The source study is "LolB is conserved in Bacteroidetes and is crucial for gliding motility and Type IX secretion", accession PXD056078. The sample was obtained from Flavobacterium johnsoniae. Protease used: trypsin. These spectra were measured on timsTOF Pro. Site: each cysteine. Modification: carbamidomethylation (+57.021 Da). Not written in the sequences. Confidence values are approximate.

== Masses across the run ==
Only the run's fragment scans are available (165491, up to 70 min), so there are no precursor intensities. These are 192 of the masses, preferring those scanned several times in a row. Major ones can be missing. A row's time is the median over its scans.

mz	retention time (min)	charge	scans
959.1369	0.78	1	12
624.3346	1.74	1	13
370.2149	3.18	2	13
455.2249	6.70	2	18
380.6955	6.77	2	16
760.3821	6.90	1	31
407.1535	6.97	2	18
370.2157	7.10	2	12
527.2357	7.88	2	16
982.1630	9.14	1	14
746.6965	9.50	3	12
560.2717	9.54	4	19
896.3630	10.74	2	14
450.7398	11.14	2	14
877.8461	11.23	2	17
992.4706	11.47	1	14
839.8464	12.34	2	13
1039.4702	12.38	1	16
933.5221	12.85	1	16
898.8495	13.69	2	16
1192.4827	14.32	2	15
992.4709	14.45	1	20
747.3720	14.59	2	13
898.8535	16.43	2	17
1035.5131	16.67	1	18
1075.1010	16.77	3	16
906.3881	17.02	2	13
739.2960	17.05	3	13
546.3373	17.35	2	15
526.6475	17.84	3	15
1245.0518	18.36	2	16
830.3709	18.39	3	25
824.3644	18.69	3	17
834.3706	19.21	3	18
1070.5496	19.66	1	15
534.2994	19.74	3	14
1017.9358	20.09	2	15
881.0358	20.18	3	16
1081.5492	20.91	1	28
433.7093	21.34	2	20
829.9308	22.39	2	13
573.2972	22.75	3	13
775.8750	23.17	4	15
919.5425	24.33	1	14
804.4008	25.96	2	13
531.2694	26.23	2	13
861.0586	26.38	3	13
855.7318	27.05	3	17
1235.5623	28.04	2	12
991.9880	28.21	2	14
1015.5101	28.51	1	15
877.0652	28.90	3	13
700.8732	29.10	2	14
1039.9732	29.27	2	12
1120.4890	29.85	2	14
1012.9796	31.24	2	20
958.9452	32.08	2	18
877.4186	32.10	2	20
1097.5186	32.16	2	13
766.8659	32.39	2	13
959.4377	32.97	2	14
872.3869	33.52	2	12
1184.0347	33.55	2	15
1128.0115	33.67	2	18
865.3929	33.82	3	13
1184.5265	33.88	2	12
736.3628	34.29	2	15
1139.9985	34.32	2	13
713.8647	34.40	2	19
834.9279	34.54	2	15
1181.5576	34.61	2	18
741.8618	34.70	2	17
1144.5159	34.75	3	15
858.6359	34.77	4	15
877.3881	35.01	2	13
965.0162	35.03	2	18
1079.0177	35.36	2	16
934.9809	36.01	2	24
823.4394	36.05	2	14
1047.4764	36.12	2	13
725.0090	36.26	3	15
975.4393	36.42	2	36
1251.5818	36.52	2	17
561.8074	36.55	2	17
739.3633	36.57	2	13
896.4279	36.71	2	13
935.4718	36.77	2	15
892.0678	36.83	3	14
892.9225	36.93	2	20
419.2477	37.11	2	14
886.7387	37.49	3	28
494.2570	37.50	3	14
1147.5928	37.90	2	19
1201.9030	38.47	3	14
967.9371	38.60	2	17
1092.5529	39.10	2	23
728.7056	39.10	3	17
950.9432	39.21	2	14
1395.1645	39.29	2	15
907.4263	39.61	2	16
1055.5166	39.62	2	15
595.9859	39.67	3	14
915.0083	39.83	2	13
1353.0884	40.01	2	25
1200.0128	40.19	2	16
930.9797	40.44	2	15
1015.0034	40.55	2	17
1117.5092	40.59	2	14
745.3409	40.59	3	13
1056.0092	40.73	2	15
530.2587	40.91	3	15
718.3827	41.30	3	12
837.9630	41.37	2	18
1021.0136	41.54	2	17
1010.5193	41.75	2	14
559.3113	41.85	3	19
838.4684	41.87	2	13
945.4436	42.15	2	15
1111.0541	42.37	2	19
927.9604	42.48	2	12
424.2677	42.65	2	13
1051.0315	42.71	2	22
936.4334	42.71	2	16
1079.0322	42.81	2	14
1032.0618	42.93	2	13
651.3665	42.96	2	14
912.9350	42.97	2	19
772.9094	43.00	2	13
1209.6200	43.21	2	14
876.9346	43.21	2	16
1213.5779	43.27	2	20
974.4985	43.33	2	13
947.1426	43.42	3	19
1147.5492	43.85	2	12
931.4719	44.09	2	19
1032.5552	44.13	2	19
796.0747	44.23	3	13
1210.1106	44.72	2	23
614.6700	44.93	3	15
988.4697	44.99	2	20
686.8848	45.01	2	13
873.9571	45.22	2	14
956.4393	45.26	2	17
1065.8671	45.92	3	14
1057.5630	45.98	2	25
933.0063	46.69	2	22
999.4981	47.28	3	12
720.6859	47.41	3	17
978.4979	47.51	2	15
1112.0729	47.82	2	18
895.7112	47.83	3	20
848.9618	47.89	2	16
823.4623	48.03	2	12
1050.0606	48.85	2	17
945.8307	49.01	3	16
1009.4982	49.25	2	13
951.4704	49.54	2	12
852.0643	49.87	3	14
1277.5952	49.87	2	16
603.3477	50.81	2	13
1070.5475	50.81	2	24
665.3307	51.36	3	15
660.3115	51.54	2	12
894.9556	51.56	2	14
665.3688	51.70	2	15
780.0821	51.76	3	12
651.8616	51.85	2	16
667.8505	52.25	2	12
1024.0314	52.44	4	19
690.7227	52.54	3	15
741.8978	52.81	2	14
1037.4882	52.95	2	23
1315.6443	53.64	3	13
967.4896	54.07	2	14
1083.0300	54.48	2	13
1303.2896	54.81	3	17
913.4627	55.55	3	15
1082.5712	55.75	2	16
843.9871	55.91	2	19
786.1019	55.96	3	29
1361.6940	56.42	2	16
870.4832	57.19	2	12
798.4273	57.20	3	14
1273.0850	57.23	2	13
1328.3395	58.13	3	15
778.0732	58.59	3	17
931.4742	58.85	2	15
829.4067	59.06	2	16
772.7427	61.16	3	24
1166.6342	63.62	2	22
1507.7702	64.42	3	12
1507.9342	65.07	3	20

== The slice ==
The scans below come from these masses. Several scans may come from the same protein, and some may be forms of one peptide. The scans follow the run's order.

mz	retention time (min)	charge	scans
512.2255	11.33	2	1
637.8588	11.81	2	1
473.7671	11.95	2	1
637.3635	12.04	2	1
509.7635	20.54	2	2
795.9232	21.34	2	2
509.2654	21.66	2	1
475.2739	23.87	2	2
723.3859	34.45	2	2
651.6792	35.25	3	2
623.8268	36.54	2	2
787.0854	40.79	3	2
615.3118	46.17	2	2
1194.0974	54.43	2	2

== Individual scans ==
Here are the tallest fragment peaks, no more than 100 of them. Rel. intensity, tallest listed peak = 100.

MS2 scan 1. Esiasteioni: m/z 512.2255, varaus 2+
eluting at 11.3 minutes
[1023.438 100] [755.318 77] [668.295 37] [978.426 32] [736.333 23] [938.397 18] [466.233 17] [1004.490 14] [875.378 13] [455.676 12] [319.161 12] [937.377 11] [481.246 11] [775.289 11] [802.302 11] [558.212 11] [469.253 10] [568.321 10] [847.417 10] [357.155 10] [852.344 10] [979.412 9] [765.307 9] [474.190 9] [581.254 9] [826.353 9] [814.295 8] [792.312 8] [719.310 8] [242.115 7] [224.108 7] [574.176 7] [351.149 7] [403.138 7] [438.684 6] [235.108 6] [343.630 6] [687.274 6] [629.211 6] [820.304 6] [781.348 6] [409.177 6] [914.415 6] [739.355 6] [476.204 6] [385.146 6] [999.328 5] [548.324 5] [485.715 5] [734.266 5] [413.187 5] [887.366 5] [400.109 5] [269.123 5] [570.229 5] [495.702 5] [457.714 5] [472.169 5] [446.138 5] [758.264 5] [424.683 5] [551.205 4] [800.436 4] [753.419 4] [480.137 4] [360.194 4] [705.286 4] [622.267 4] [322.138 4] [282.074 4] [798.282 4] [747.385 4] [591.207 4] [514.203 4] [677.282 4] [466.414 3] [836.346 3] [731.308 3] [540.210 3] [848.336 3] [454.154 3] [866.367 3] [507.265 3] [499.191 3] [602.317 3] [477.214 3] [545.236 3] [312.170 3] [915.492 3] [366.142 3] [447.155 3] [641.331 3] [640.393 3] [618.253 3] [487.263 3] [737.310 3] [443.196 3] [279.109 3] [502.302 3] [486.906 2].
Shortlist:
#1 NT[Dehydrated]ASSDFDGK - 85%
Matched peaks:
319.161: y3+
466.233: y4+
581.254: y5+
668.295: y6+
755.318: y7+
826.353: y8+
269.123: b3+
443.196: b5+
558.212: b6+
705.286: b7+
820.304: b8+
737.310: y7-H2O+
540.210: b6-H2O+
687.274: b7-H2O+
802.302: b8-H2O+
677.282: a7+
792.312: a8+
1023.438: parent+
242.115: int. T[Dehydrated]AS

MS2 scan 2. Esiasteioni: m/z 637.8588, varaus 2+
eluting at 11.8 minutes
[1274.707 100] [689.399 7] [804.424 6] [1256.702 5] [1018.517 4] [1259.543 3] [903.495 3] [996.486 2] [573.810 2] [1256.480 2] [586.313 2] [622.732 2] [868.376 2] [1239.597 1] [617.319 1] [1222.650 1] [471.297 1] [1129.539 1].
Shortlist:
#1 KKDVN[Deamidated]GAISSVR - 90%
Matched peaks:
689.399: y7+
804.424: y8+
903.495: y9+
1018.517: y10+
573.810: y11++
471.297: b4+
586.313: b5+
1274.707: parent+

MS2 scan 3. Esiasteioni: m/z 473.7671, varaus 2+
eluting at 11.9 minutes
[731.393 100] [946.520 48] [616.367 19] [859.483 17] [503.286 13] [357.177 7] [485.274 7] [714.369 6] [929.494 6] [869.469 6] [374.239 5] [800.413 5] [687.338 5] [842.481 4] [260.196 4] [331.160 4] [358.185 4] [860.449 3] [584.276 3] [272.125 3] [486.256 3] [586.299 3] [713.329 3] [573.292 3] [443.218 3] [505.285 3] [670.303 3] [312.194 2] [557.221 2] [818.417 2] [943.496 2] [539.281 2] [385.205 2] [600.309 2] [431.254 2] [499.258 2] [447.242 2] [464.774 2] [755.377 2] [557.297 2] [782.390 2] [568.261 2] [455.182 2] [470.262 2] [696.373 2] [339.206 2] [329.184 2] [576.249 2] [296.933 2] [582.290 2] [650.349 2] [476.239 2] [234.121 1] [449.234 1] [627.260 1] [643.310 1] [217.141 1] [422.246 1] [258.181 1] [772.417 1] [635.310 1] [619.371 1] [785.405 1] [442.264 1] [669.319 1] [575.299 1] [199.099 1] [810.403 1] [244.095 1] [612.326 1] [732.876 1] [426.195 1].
Shortlist:
#1 SKDIENLK - 99%
Matched peaks:
260.196: y2+
374.239: y3+
503.286: y4+
616.367: y5+
731.393: y6+
859.483: y7+
331.160: b3+
573.292: b5+
687.338: b6+
800.413: b7+
485.274: y4-H2O+
486.256: y4-NH3+
714.369: y6-NH3+
669.319: b6-H2O+
670.303: b6-NH3+
772.417: a7+
946.520: parent+
357.177: int. IEN
470.262: int. IENL

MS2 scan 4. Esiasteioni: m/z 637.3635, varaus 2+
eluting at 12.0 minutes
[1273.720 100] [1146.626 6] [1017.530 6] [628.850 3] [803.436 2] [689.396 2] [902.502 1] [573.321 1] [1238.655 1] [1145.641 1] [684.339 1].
Relative to scan 2, the neutral mass is about 0.99 Da lighter. The peaks in common include scan 2's y7+. Shifted by that mass, divided by the ion's charge: scan 2's y8+ to 803.436, y9+ to 902.502, y10+ to 1017.530, y11++ to 573.321.
Shortlist:
#1 KKDVNGAISSVR - 90%
Matched peaks:
689.396: y7+
803.436: y8+
902.502: y9+
1017.530: y10+
1145.641: y11+
573.321: y11++
628.850: parent-NH3++
1273.720: parent+

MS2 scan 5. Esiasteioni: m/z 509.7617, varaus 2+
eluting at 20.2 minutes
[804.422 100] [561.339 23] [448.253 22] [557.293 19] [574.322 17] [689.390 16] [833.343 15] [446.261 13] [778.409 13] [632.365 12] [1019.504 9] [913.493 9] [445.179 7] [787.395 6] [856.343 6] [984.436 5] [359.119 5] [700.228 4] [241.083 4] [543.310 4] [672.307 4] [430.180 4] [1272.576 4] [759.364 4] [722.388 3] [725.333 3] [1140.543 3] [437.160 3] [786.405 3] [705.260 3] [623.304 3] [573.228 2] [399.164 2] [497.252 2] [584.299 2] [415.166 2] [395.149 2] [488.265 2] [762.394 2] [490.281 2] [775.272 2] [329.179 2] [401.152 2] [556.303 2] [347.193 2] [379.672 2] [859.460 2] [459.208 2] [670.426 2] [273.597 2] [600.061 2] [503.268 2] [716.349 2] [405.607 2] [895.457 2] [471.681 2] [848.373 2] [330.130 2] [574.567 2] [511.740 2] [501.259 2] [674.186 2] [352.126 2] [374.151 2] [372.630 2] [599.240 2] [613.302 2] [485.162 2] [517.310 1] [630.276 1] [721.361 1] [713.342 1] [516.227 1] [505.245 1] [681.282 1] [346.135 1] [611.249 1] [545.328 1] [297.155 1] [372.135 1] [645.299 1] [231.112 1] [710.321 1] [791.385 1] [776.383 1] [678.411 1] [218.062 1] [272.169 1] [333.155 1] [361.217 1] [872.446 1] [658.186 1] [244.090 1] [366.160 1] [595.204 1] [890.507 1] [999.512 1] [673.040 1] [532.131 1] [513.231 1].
Shortlist:
#1 DVN[Deamidated]GAISSVR - 99%
Matched peaks:
361.217: y3+
448.253: y4+
561.339: y5+
632.365: y6+
689.390: y7+
804.422: y8+
330.130: b3+
272.169: y5-H2O++
786.405: y8-H2O+
787.395: y8-NH3+

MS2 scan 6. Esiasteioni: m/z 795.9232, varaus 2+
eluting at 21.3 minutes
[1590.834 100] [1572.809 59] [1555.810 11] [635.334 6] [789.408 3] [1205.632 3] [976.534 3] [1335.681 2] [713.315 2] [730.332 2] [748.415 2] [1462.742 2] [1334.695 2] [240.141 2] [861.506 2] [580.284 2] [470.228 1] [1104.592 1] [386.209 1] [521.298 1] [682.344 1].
Shortlist: no peptide assigned

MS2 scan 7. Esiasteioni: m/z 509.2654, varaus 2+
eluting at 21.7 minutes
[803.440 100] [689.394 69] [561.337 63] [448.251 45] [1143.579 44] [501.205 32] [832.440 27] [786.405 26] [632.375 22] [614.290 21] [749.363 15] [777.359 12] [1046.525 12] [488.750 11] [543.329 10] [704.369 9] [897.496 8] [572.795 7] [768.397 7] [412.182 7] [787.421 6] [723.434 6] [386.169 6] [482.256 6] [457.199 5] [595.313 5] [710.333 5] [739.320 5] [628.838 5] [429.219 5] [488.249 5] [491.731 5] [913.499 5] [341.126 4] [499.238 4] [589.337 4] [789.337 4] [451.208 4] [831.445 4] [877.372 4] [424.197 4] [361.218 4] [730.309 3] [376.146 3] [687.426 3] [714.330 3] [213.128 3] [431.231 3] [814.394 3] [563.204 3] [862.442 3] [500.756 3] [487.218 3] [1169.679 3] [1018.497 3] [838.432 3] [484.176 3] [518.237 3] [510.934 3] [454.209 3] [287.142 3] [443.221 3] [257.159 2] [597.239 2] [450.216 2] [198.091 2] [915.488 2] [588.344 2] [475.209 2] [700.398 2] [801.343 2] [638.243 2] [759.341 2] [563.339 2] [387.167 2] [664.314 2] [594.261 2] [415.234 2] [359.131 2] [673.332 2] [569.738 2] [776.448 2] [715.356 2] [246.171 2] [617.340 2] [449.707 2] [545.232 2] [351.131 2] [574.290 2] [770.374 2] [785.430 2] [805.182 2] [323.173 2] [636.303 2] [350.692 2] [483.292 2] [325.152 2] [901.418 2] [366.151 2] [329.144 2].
Relative to scan 5, this peptide measures about 0.99 Da lighter. The peaks in common include scan 5's y3+, y4+, y5+, y6+ and y7+. Shifted by that mass: scan 5's b3+ to 329.144, y8+ to 803.440.
Shortlist:
#1 DVNGAISSVR - 90%
Matched peaks:
361.218: y3+
448.251: y4+
561.337: y5+
632.375: y6+
689.394: y7+
803.440: y8+
329.144: b3+
386.169: b4+
457.199: b5+
257.159: y2-NH3+
431.231: y4-NH3+
543.329: y5-H2O+
785.430: y8-H2O+
786.405: y8-NH3+
500.756: parent-NH3++
Apparently also in the isolation window: RNDDIYIPAHKDGYEVK (4+, m/z 509.01): b4+ 501.205, y5+ 595.313, b5+ 614.290, y6+ 710.333, y7+ 838.432, y9+ 1046.525, y10+ 1143.579

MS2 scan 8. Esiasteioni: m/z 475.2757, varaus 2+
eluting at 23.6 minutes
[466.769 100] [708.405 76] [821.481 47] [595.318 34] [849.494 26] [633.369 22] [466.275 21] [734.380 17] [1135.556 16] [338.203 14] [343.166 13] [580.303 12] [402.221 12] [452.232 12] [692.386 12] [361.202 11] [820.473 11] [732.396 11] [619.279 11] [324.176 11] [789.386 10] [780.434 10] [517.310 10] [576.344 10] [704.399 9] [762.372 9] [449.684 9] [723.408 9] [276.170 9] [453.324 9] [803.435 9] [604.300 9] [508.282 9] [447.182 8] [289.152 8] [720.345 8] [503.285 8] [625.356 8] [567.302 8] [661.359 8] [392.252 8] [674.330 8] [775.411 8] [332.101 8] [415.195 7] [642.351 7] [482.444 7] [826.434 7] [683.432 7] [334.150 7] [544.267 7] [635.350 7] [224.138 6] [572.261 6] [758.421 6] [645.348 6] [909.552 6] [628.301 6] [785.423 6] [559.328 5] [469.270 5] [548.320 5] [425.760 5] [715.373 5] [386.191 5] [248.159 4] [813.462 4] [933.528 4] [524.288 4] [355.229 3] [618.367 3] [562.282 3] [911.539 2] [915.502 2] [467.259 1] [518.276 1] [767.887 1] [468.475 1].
Shortlist: not identified

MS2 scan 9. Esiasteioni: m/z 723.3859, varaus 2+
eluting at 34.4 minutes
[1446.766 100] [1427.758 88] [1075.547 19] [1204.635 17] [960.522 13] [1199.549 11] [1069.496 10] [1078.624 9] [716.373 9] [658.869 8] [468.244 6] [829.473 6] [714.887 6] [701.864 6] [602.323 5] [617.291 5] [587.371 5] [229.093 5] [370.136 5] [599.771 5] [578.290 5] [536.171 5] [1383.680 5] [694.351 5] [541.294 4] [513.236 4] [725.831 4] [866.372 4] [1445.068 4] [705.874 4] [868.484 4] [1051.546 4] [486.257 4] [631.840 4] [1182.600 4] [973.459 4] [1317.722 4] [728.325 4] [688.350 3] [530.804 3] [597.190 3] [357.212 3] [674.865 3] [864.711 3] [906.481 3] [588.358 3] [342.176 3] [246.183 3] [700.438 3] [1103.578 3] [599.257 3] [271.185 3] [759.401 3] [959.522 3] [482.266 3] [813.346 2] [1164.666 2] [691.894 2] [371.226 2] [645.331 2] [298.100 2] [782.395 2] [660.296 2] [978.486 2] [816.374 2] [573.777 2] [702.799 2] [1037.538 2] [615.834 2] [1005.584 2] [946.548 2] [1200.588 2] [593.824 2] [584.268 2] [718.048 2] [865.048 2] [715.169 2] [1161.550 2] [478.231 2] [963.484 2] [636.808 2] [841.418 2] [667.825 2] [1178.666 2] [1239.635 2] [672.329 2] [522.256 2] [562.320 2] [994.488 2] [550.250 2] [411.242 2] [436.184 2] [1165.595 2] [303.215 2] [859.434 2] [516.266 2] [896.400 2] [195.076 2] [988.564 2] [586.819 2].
Shortlist:
#1 ELKDMELNNLVK - 99%
Matched peaks:
246.183: y2+
700.438: y6+
829.473: y7+
960.522: y8+
1075.547: y9+
602.323: y10++
658.869: y11++
371.226: b3+
486.257: b4+
617.291: b5+
859.434: b7+
973.459: b8+
1200.588: b10+
468.244: b4-H2O+
728.325: b6-H2O+
841.418: b7-H2O+
478.231: b8-H2O++
1069.496: b9-H2O+
1182.600: b10-H2O+
714.887: parent-NH3++

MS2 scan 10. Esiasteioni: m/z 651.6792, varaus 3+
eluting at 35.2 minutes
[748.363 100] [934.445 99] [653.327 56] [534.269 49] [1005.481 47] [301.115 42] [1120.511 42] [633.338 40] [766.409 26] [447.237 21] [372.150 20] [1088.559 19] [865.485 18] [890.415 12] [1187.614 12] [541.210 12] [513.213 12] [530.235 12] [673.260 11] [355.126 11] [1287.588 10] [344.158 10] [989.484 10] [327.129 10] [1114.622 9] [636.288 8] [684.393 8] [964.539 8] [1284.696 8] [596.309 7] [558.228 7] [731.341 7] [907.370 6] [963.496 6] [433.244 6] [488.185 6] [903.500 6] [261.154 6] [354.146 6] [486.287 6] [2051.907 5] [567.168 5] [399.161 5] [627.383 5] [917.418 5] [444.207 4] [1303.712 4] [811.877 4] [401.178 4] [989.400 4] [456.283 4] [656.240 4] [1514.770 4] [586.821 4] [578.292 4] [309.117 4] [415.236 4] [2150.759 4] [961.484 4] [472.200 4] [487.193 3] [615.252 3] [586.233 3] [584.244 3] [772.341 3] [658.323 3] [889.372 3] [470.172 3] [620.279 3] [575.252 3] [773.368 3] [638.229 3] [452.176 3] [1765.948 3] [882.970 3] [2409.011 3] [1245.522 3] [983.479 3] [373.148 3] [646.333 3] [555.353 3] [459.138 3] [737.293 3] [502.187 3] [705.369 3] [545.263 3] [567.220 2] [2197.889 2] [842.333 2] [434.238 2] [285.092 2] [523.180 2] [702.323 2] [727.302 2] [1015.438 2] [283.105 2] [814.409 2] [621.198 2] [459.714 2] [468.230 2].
Shortlist:
#1 STSEDLKEVVVIGYGTQK - 90%
Matched peaks:
433.244: y4+
596.309: y5+
653.327: y6+
766.409: y7+
865.485: y8+
964.539: y9+
882.970: y16++
890.415: b8+
989.484: b9+
1088.559: b10+
1187.614: b11+
415.236: y4-H2O+
578.292: y5-H2O+
1303.712: y12-NH3+
502.187: b5-H2O+
615.252: b6-H2O+
961.484: a9+
456.283: int. KEVV

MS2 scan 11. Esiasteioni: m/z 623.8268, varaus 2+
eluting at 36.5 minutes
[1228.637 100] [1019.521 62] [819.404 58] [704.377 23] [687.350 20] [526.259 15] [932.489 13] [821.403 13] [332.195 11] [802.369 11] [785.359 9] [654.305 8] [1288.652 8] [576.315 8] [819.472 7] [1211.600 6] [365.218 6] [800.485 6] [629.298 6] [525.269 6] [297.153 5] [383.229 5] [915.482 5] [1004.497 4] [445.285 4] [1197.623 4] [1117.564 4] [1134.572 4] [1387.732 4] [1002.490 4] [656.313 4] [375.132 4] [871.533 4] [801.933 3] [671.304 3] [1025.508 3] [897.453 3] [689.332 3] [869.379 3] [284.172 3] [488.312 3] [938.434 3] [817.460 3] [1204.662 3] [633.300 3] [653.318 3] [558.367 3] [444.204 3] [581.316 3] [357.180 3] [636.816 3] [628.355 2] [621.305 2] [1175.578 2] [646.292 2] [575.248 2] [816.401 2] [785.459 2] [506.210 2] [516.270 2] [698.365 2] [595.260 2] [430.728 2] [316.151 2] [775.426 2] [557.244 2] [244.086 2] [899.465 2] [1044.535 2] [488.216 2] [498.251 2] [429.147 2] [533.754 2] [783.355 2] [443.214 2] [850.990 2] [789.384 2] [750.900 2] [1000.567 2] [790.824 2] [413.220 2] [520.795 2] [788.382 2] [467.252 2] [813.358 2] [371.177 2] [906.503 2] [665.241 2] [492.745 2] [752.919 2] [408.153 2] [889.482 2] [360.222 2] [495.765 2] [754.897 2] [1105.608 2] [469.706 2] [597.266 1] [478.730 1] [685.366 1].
Shortlist:
#1 QVSIDQMLQGK - 99%
Matched peaks:
332.195: y3+
445.285: y4+
576.315: y5+
704.377: y6+
819.404: y7+
932.489: y8+
1019.521: y9+
802.369: b7+
687.350: y6-NH3+
1002.490: y9-NH3+
297.153: b3-H2O+
525.269: b5-H2O+
526.259: b5-NH3+
653.318: b6-H2O+
654.305: b6-NH3+
785.359: b7-NH3+
897.453: b8-H2O+
1025.508: b9-H2O+
316.151: int. SID
357.180: int. IDQ
375.132: int. DQM
488.216: int. IDQM

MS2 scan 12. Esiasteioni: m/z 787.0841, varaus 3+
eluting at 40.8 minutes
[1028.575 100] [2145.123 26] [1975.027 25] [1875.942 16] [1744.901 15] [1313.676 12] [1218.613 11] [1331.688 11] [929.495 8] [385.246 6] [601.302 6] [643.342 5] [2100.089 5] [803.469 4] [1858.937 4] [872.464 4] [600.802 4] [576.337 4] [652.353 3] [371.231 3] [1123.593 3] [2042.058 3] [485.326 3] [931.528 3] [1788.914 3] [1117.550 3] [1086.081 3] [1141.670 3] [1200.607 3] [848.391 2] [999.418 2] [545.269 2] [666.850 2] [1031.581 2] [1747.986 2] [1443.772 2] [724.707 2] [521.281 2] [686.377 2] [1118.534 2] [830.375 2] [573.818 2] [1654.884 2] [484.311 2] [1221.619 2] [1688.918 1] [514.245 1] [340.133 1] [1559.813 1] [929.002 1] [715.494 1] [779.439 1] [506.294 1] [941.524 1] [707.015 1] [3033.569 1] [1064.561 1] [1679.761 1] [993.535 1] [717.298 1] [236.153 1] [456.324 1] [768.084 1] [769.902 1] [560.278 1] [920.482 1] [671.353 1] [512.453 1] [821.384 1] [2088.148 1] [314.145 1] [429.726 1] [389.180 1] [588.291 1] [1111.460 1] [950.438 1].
Shortlist:
#1 ITGIVSDDKGMTIPGANISVVGSK - 99%
Matched peaks:
576.337: y6+
803.469: y8+
931.528: y10+
1028.575: y11+
1141.670: y12+
1788.914: y18+
1875.942: y19+
1975.027: y20+
2145.123: y22+
1123.593: y23++
385.246: b4+
484.311: b5+
686.377: b7+
929.495: b9+
1117.550: b11+
1218.613: b12+
1331.688: b13+
236.153: y5-H2O++
1858.937: y19-NH3+
1064.561: y22-NH3++
1200.607: b12-H2O+
600.802: b12-H2O++
601.302: b12-NH3++
1313.676: b13-H2O+
769.902: b16-H2O++
371.231: int. TGIV

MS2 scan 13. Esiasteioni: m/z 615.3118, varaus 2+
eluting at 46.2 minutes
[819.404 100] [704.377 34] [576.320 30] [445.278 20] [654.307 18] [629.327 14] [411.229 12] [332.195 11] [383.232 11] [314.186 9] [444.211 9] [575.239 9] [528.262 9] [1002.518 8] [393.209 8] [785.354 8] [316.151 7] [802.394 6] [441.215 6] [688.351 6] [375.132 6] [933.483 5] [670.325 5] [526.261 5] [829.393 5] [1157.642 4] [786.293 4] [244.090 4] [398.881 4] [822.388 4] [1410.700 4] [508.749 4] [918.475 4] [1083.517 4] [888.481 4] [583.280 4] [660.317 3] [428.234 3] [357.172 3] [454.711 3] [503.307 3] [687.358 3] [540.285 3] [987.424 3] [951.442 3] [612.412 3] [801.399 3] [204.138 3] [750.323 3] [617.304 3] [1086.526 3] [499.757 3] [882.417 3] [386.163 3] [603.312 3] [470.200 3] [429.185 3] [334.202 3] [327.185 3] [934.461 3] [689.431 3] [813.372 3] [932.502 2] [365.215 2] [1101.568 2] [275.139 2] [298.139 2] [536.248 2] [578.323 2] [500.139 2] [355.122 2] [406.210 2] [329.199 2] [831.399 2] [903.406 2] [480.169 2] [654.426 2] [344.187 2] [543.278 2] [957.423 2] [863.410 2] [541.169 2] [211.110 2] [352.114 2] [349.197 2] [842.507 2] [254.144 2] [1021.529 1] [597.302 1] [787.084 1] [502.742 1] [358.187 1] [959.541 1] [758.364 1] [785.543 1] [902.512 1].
Against scan 11, the neutral mass is about 17.03 Da lighter. The peaks in common include scan 11's y3+, y4+, y5+, y6+, y7+ and y8+. Moved by the same mass: scan 11's b7+ to 785.354.
Shortlist:
#1 [Gln->pyro-Glu]-QVSIDQMLQGK - 99%
Matched peaks:
204.138: y2+
332.195: y3+
445.278: y4+
576.320: y5+
704.377: y6+
819.404: y7+
932.502: y8+
211.110: b2+
298.139: b3+
411.229: b4+
526.261: b5+
654.307: b6+
785.354: b7+
1083.517: b10+
314.186: y3-H2O+
687.358: y6-NH3+
801.399: y7-H2O+
1101.568: y10-NH3+
393.209: b4-H2O+
383.232: a4+
316.151: int. SID
375.132: int. DQM
444.211: int. SIDQ

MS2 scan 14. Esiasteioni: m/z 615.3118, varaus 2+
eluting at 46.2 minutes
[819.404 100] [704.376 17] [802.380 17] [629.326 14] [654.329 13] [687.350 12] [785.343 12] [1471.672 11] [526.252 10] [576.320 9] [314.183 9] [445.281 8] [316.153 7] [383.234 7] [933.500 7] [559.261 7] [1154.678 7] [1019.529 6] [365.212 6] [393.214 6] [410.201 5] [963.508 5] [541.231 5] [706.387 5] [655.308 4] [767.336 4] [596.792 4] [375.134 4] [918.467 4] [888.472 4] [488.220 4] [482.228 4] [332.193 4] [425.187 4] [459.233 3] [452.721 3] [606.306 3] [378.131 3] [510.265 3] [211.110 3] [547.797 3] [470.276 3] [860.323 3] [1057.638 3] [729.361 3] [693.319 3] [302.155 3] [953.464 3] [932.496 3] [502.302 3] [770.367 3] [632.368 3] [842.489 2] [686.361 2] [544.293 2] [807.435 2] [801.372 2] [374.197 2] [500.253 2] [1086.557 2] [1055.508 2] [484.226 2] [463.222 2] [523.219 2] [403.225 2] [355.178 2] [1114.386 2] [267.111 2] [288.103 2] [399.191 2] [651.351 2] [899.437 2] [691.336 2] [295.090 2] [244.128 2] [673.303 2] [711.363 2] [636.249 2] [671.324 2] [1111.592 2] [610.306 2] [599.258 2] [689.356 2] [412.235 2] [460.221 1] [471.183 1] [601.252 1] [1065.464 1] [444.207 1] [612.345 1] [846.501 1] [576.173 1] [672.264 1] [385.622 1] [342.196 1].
Same precursor as scan 13 and at about the same time. Shared peaks include that scan's b5+, b7+, y3+, y4+, y5+, y6+, y7+ and y8+.
Shortlist:
#1 [Gln->pyro-Glu]-QVSIDQMLQGK - 99%
Matched peaks:
332.193: y3+
445.281: y4+
576.320: y5+
704.376: y6+
819.404: y7+
410.201: y7++
932.496: y8+
1019.529: y9+
510.265: y9++
211.110: b2+
526.252: b5+
785.343: b7+
314.183: y3-H2O+
687.350: y6-NH3+
802.380: y7-NH3+
393.214: b4-H2O+
767.336: b7-H2O+
606.306: parent-H2O++
316.153: int. SID
375.134: int. DQM
444.207: int. SIDQ
488.220: int. IDQM

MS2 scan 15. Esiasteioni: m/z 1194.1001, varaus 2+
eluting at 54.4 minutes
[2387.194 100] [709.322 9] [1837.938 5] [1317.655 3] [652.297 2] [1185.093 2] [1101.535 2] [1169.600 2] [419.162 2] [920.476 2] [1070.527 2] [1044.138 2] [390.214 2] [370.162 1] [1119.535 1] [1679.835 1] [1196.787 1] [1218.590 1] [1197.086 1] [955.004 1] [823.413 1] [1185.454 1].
Shortlist:
#1 YSIDAPSNGTLVVTFIGFDSQR - 90%
Matched peaks:
390.214: y3+
652.297: y5+
709.322: y6+
1070.527: y9+
1169.600: y10+
1837.938: y17+
955.004: y18++
1119.535: b11+
1218.590: b12+
1317.655: b13+
1101.535: b11-H2O+
1185.093: parent-H2O++
2387.194: parent+

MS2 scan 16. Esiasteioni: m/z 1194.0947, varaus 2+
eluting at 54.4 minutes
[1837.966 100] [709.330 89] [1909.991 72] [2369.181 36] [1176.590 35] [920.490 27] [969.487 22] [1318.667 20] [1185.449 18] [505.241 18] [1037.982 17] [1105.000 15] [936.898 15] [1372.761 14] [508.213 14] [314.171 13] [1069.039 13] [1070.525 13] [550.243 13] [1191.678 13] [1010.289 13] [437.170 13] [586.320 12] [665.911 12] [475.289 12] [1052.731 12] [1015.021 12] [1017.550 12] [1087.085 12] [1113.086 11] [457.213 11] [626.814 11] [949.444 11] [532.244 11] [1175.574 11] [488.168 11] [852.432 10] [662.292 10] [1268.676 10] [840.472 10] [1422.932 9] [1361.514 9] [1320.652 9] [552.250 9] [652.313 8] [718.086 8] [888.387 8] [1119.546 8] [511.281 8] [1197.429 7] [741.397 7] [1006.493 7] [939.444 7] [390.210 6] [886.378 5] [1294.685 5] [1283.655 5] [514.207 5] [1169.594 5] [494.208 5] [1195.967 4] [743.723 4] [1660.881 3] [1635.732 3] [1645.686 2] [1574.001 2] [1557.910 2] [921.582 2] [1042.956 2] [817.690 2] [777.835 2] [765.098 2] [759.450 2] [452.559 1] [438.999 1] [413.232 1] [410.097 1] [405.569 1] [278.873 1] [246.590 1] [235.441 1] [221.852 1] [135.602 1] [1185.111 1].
The same precursor as scan 15 and at about the same time. The peaks in common include scan 15's b11+, y3+, y5+, y6+, y9+, y10+ and y17+.
Shortlist:
#1 YSIDAPSNGTLVVTFIGFDSQR - 90%
Matched peaks:
390.210: y3+
505.241: y4+
652.313: y5+
709.330: y6+
969.487: y8+
1070.525: y9+
1169.594: y10+
1268.676: y11+
1837.966: y17+
1069.039: y20++
550.243: b5+
1119.546: b11+
532.244: b5-H2O+
888.387: b9-NH3+
1660.881: b16-H2O+
1185.111: parent-H2O++

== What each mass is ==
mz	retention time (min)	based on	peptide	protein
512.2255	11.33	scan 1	NT[Dehydrated]ASSDFDGK	TonB-linked outer membrane protein, SusC/RagA family (A0A1M5JH18)
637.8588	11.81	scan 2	KKDVN[Deamidated]GAISSVR	TonB-linked outer membrane protein, SusC/RagA family (A0A1M5JH18)
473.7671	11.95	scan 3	SKDIENLK	TonB-linked outer membrane protein, SusC/RagA family (A0A1M5JH18)
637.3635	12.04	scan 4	KKDVNGAISSVR	TonB-linked outer membrane protein, SusC/RagA family (A0A1M5JH18)
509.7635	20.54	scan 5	DVN[Deamidated]GAISSVR	TonB-linked outer membrane protein, SusC/RagA family (A0A1M5JH18)
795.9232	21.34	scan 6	unlabelled	-
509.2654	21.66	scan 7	DVNGAISSVR	TonB-linked outer membrane protein, SusC/RagA family (A0A1M5JH18)
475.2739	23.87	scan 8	unlabelled	-
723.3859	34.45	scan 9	ELKDMELNNLVK	Transcriptional regulator, HxlR family (A0A1M6ZP73)
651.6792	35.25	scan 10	STSEDLKEVVVIGYGTQK	TonB-linked outer membrane protein, SusC/RagA family (A0A1M5JH18)
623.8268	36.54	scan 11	QVSIDQMLQGK	TonB-linked outer membrane protein, SusC/RagA family (A0A1M5JH18)
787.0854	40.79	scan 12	ITGIVSDDKGMTIPGANISVVGSK	TonB-linked outer membrane protein, SusC/RagA family (A0A1M5JH18)
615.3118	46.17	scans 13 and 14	[Gln->pyro-Glu]-QVSIDQMLQGK	TonB-linked outer membrane protein, SusC/RagA family (A0A1M5JH18)
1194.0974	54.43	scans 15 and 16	YSIDAPSNGTLVVTFIGFDSQR	TonB-linked outer membrane protein, SusC/RagA family (A0A1M5JH18)

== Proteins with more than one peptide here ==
- Scans 1, 2, 3, 4, 5, 7, 10, 11, 12, 13, 14, 15 and 16: 8 peptides of TonB-linked outer membrane protein, SusC/RagA family (SAMN05444388_102529, A0A1M5JH18). These scans cover residues 33-88 and 103-151 of its 1059 residues.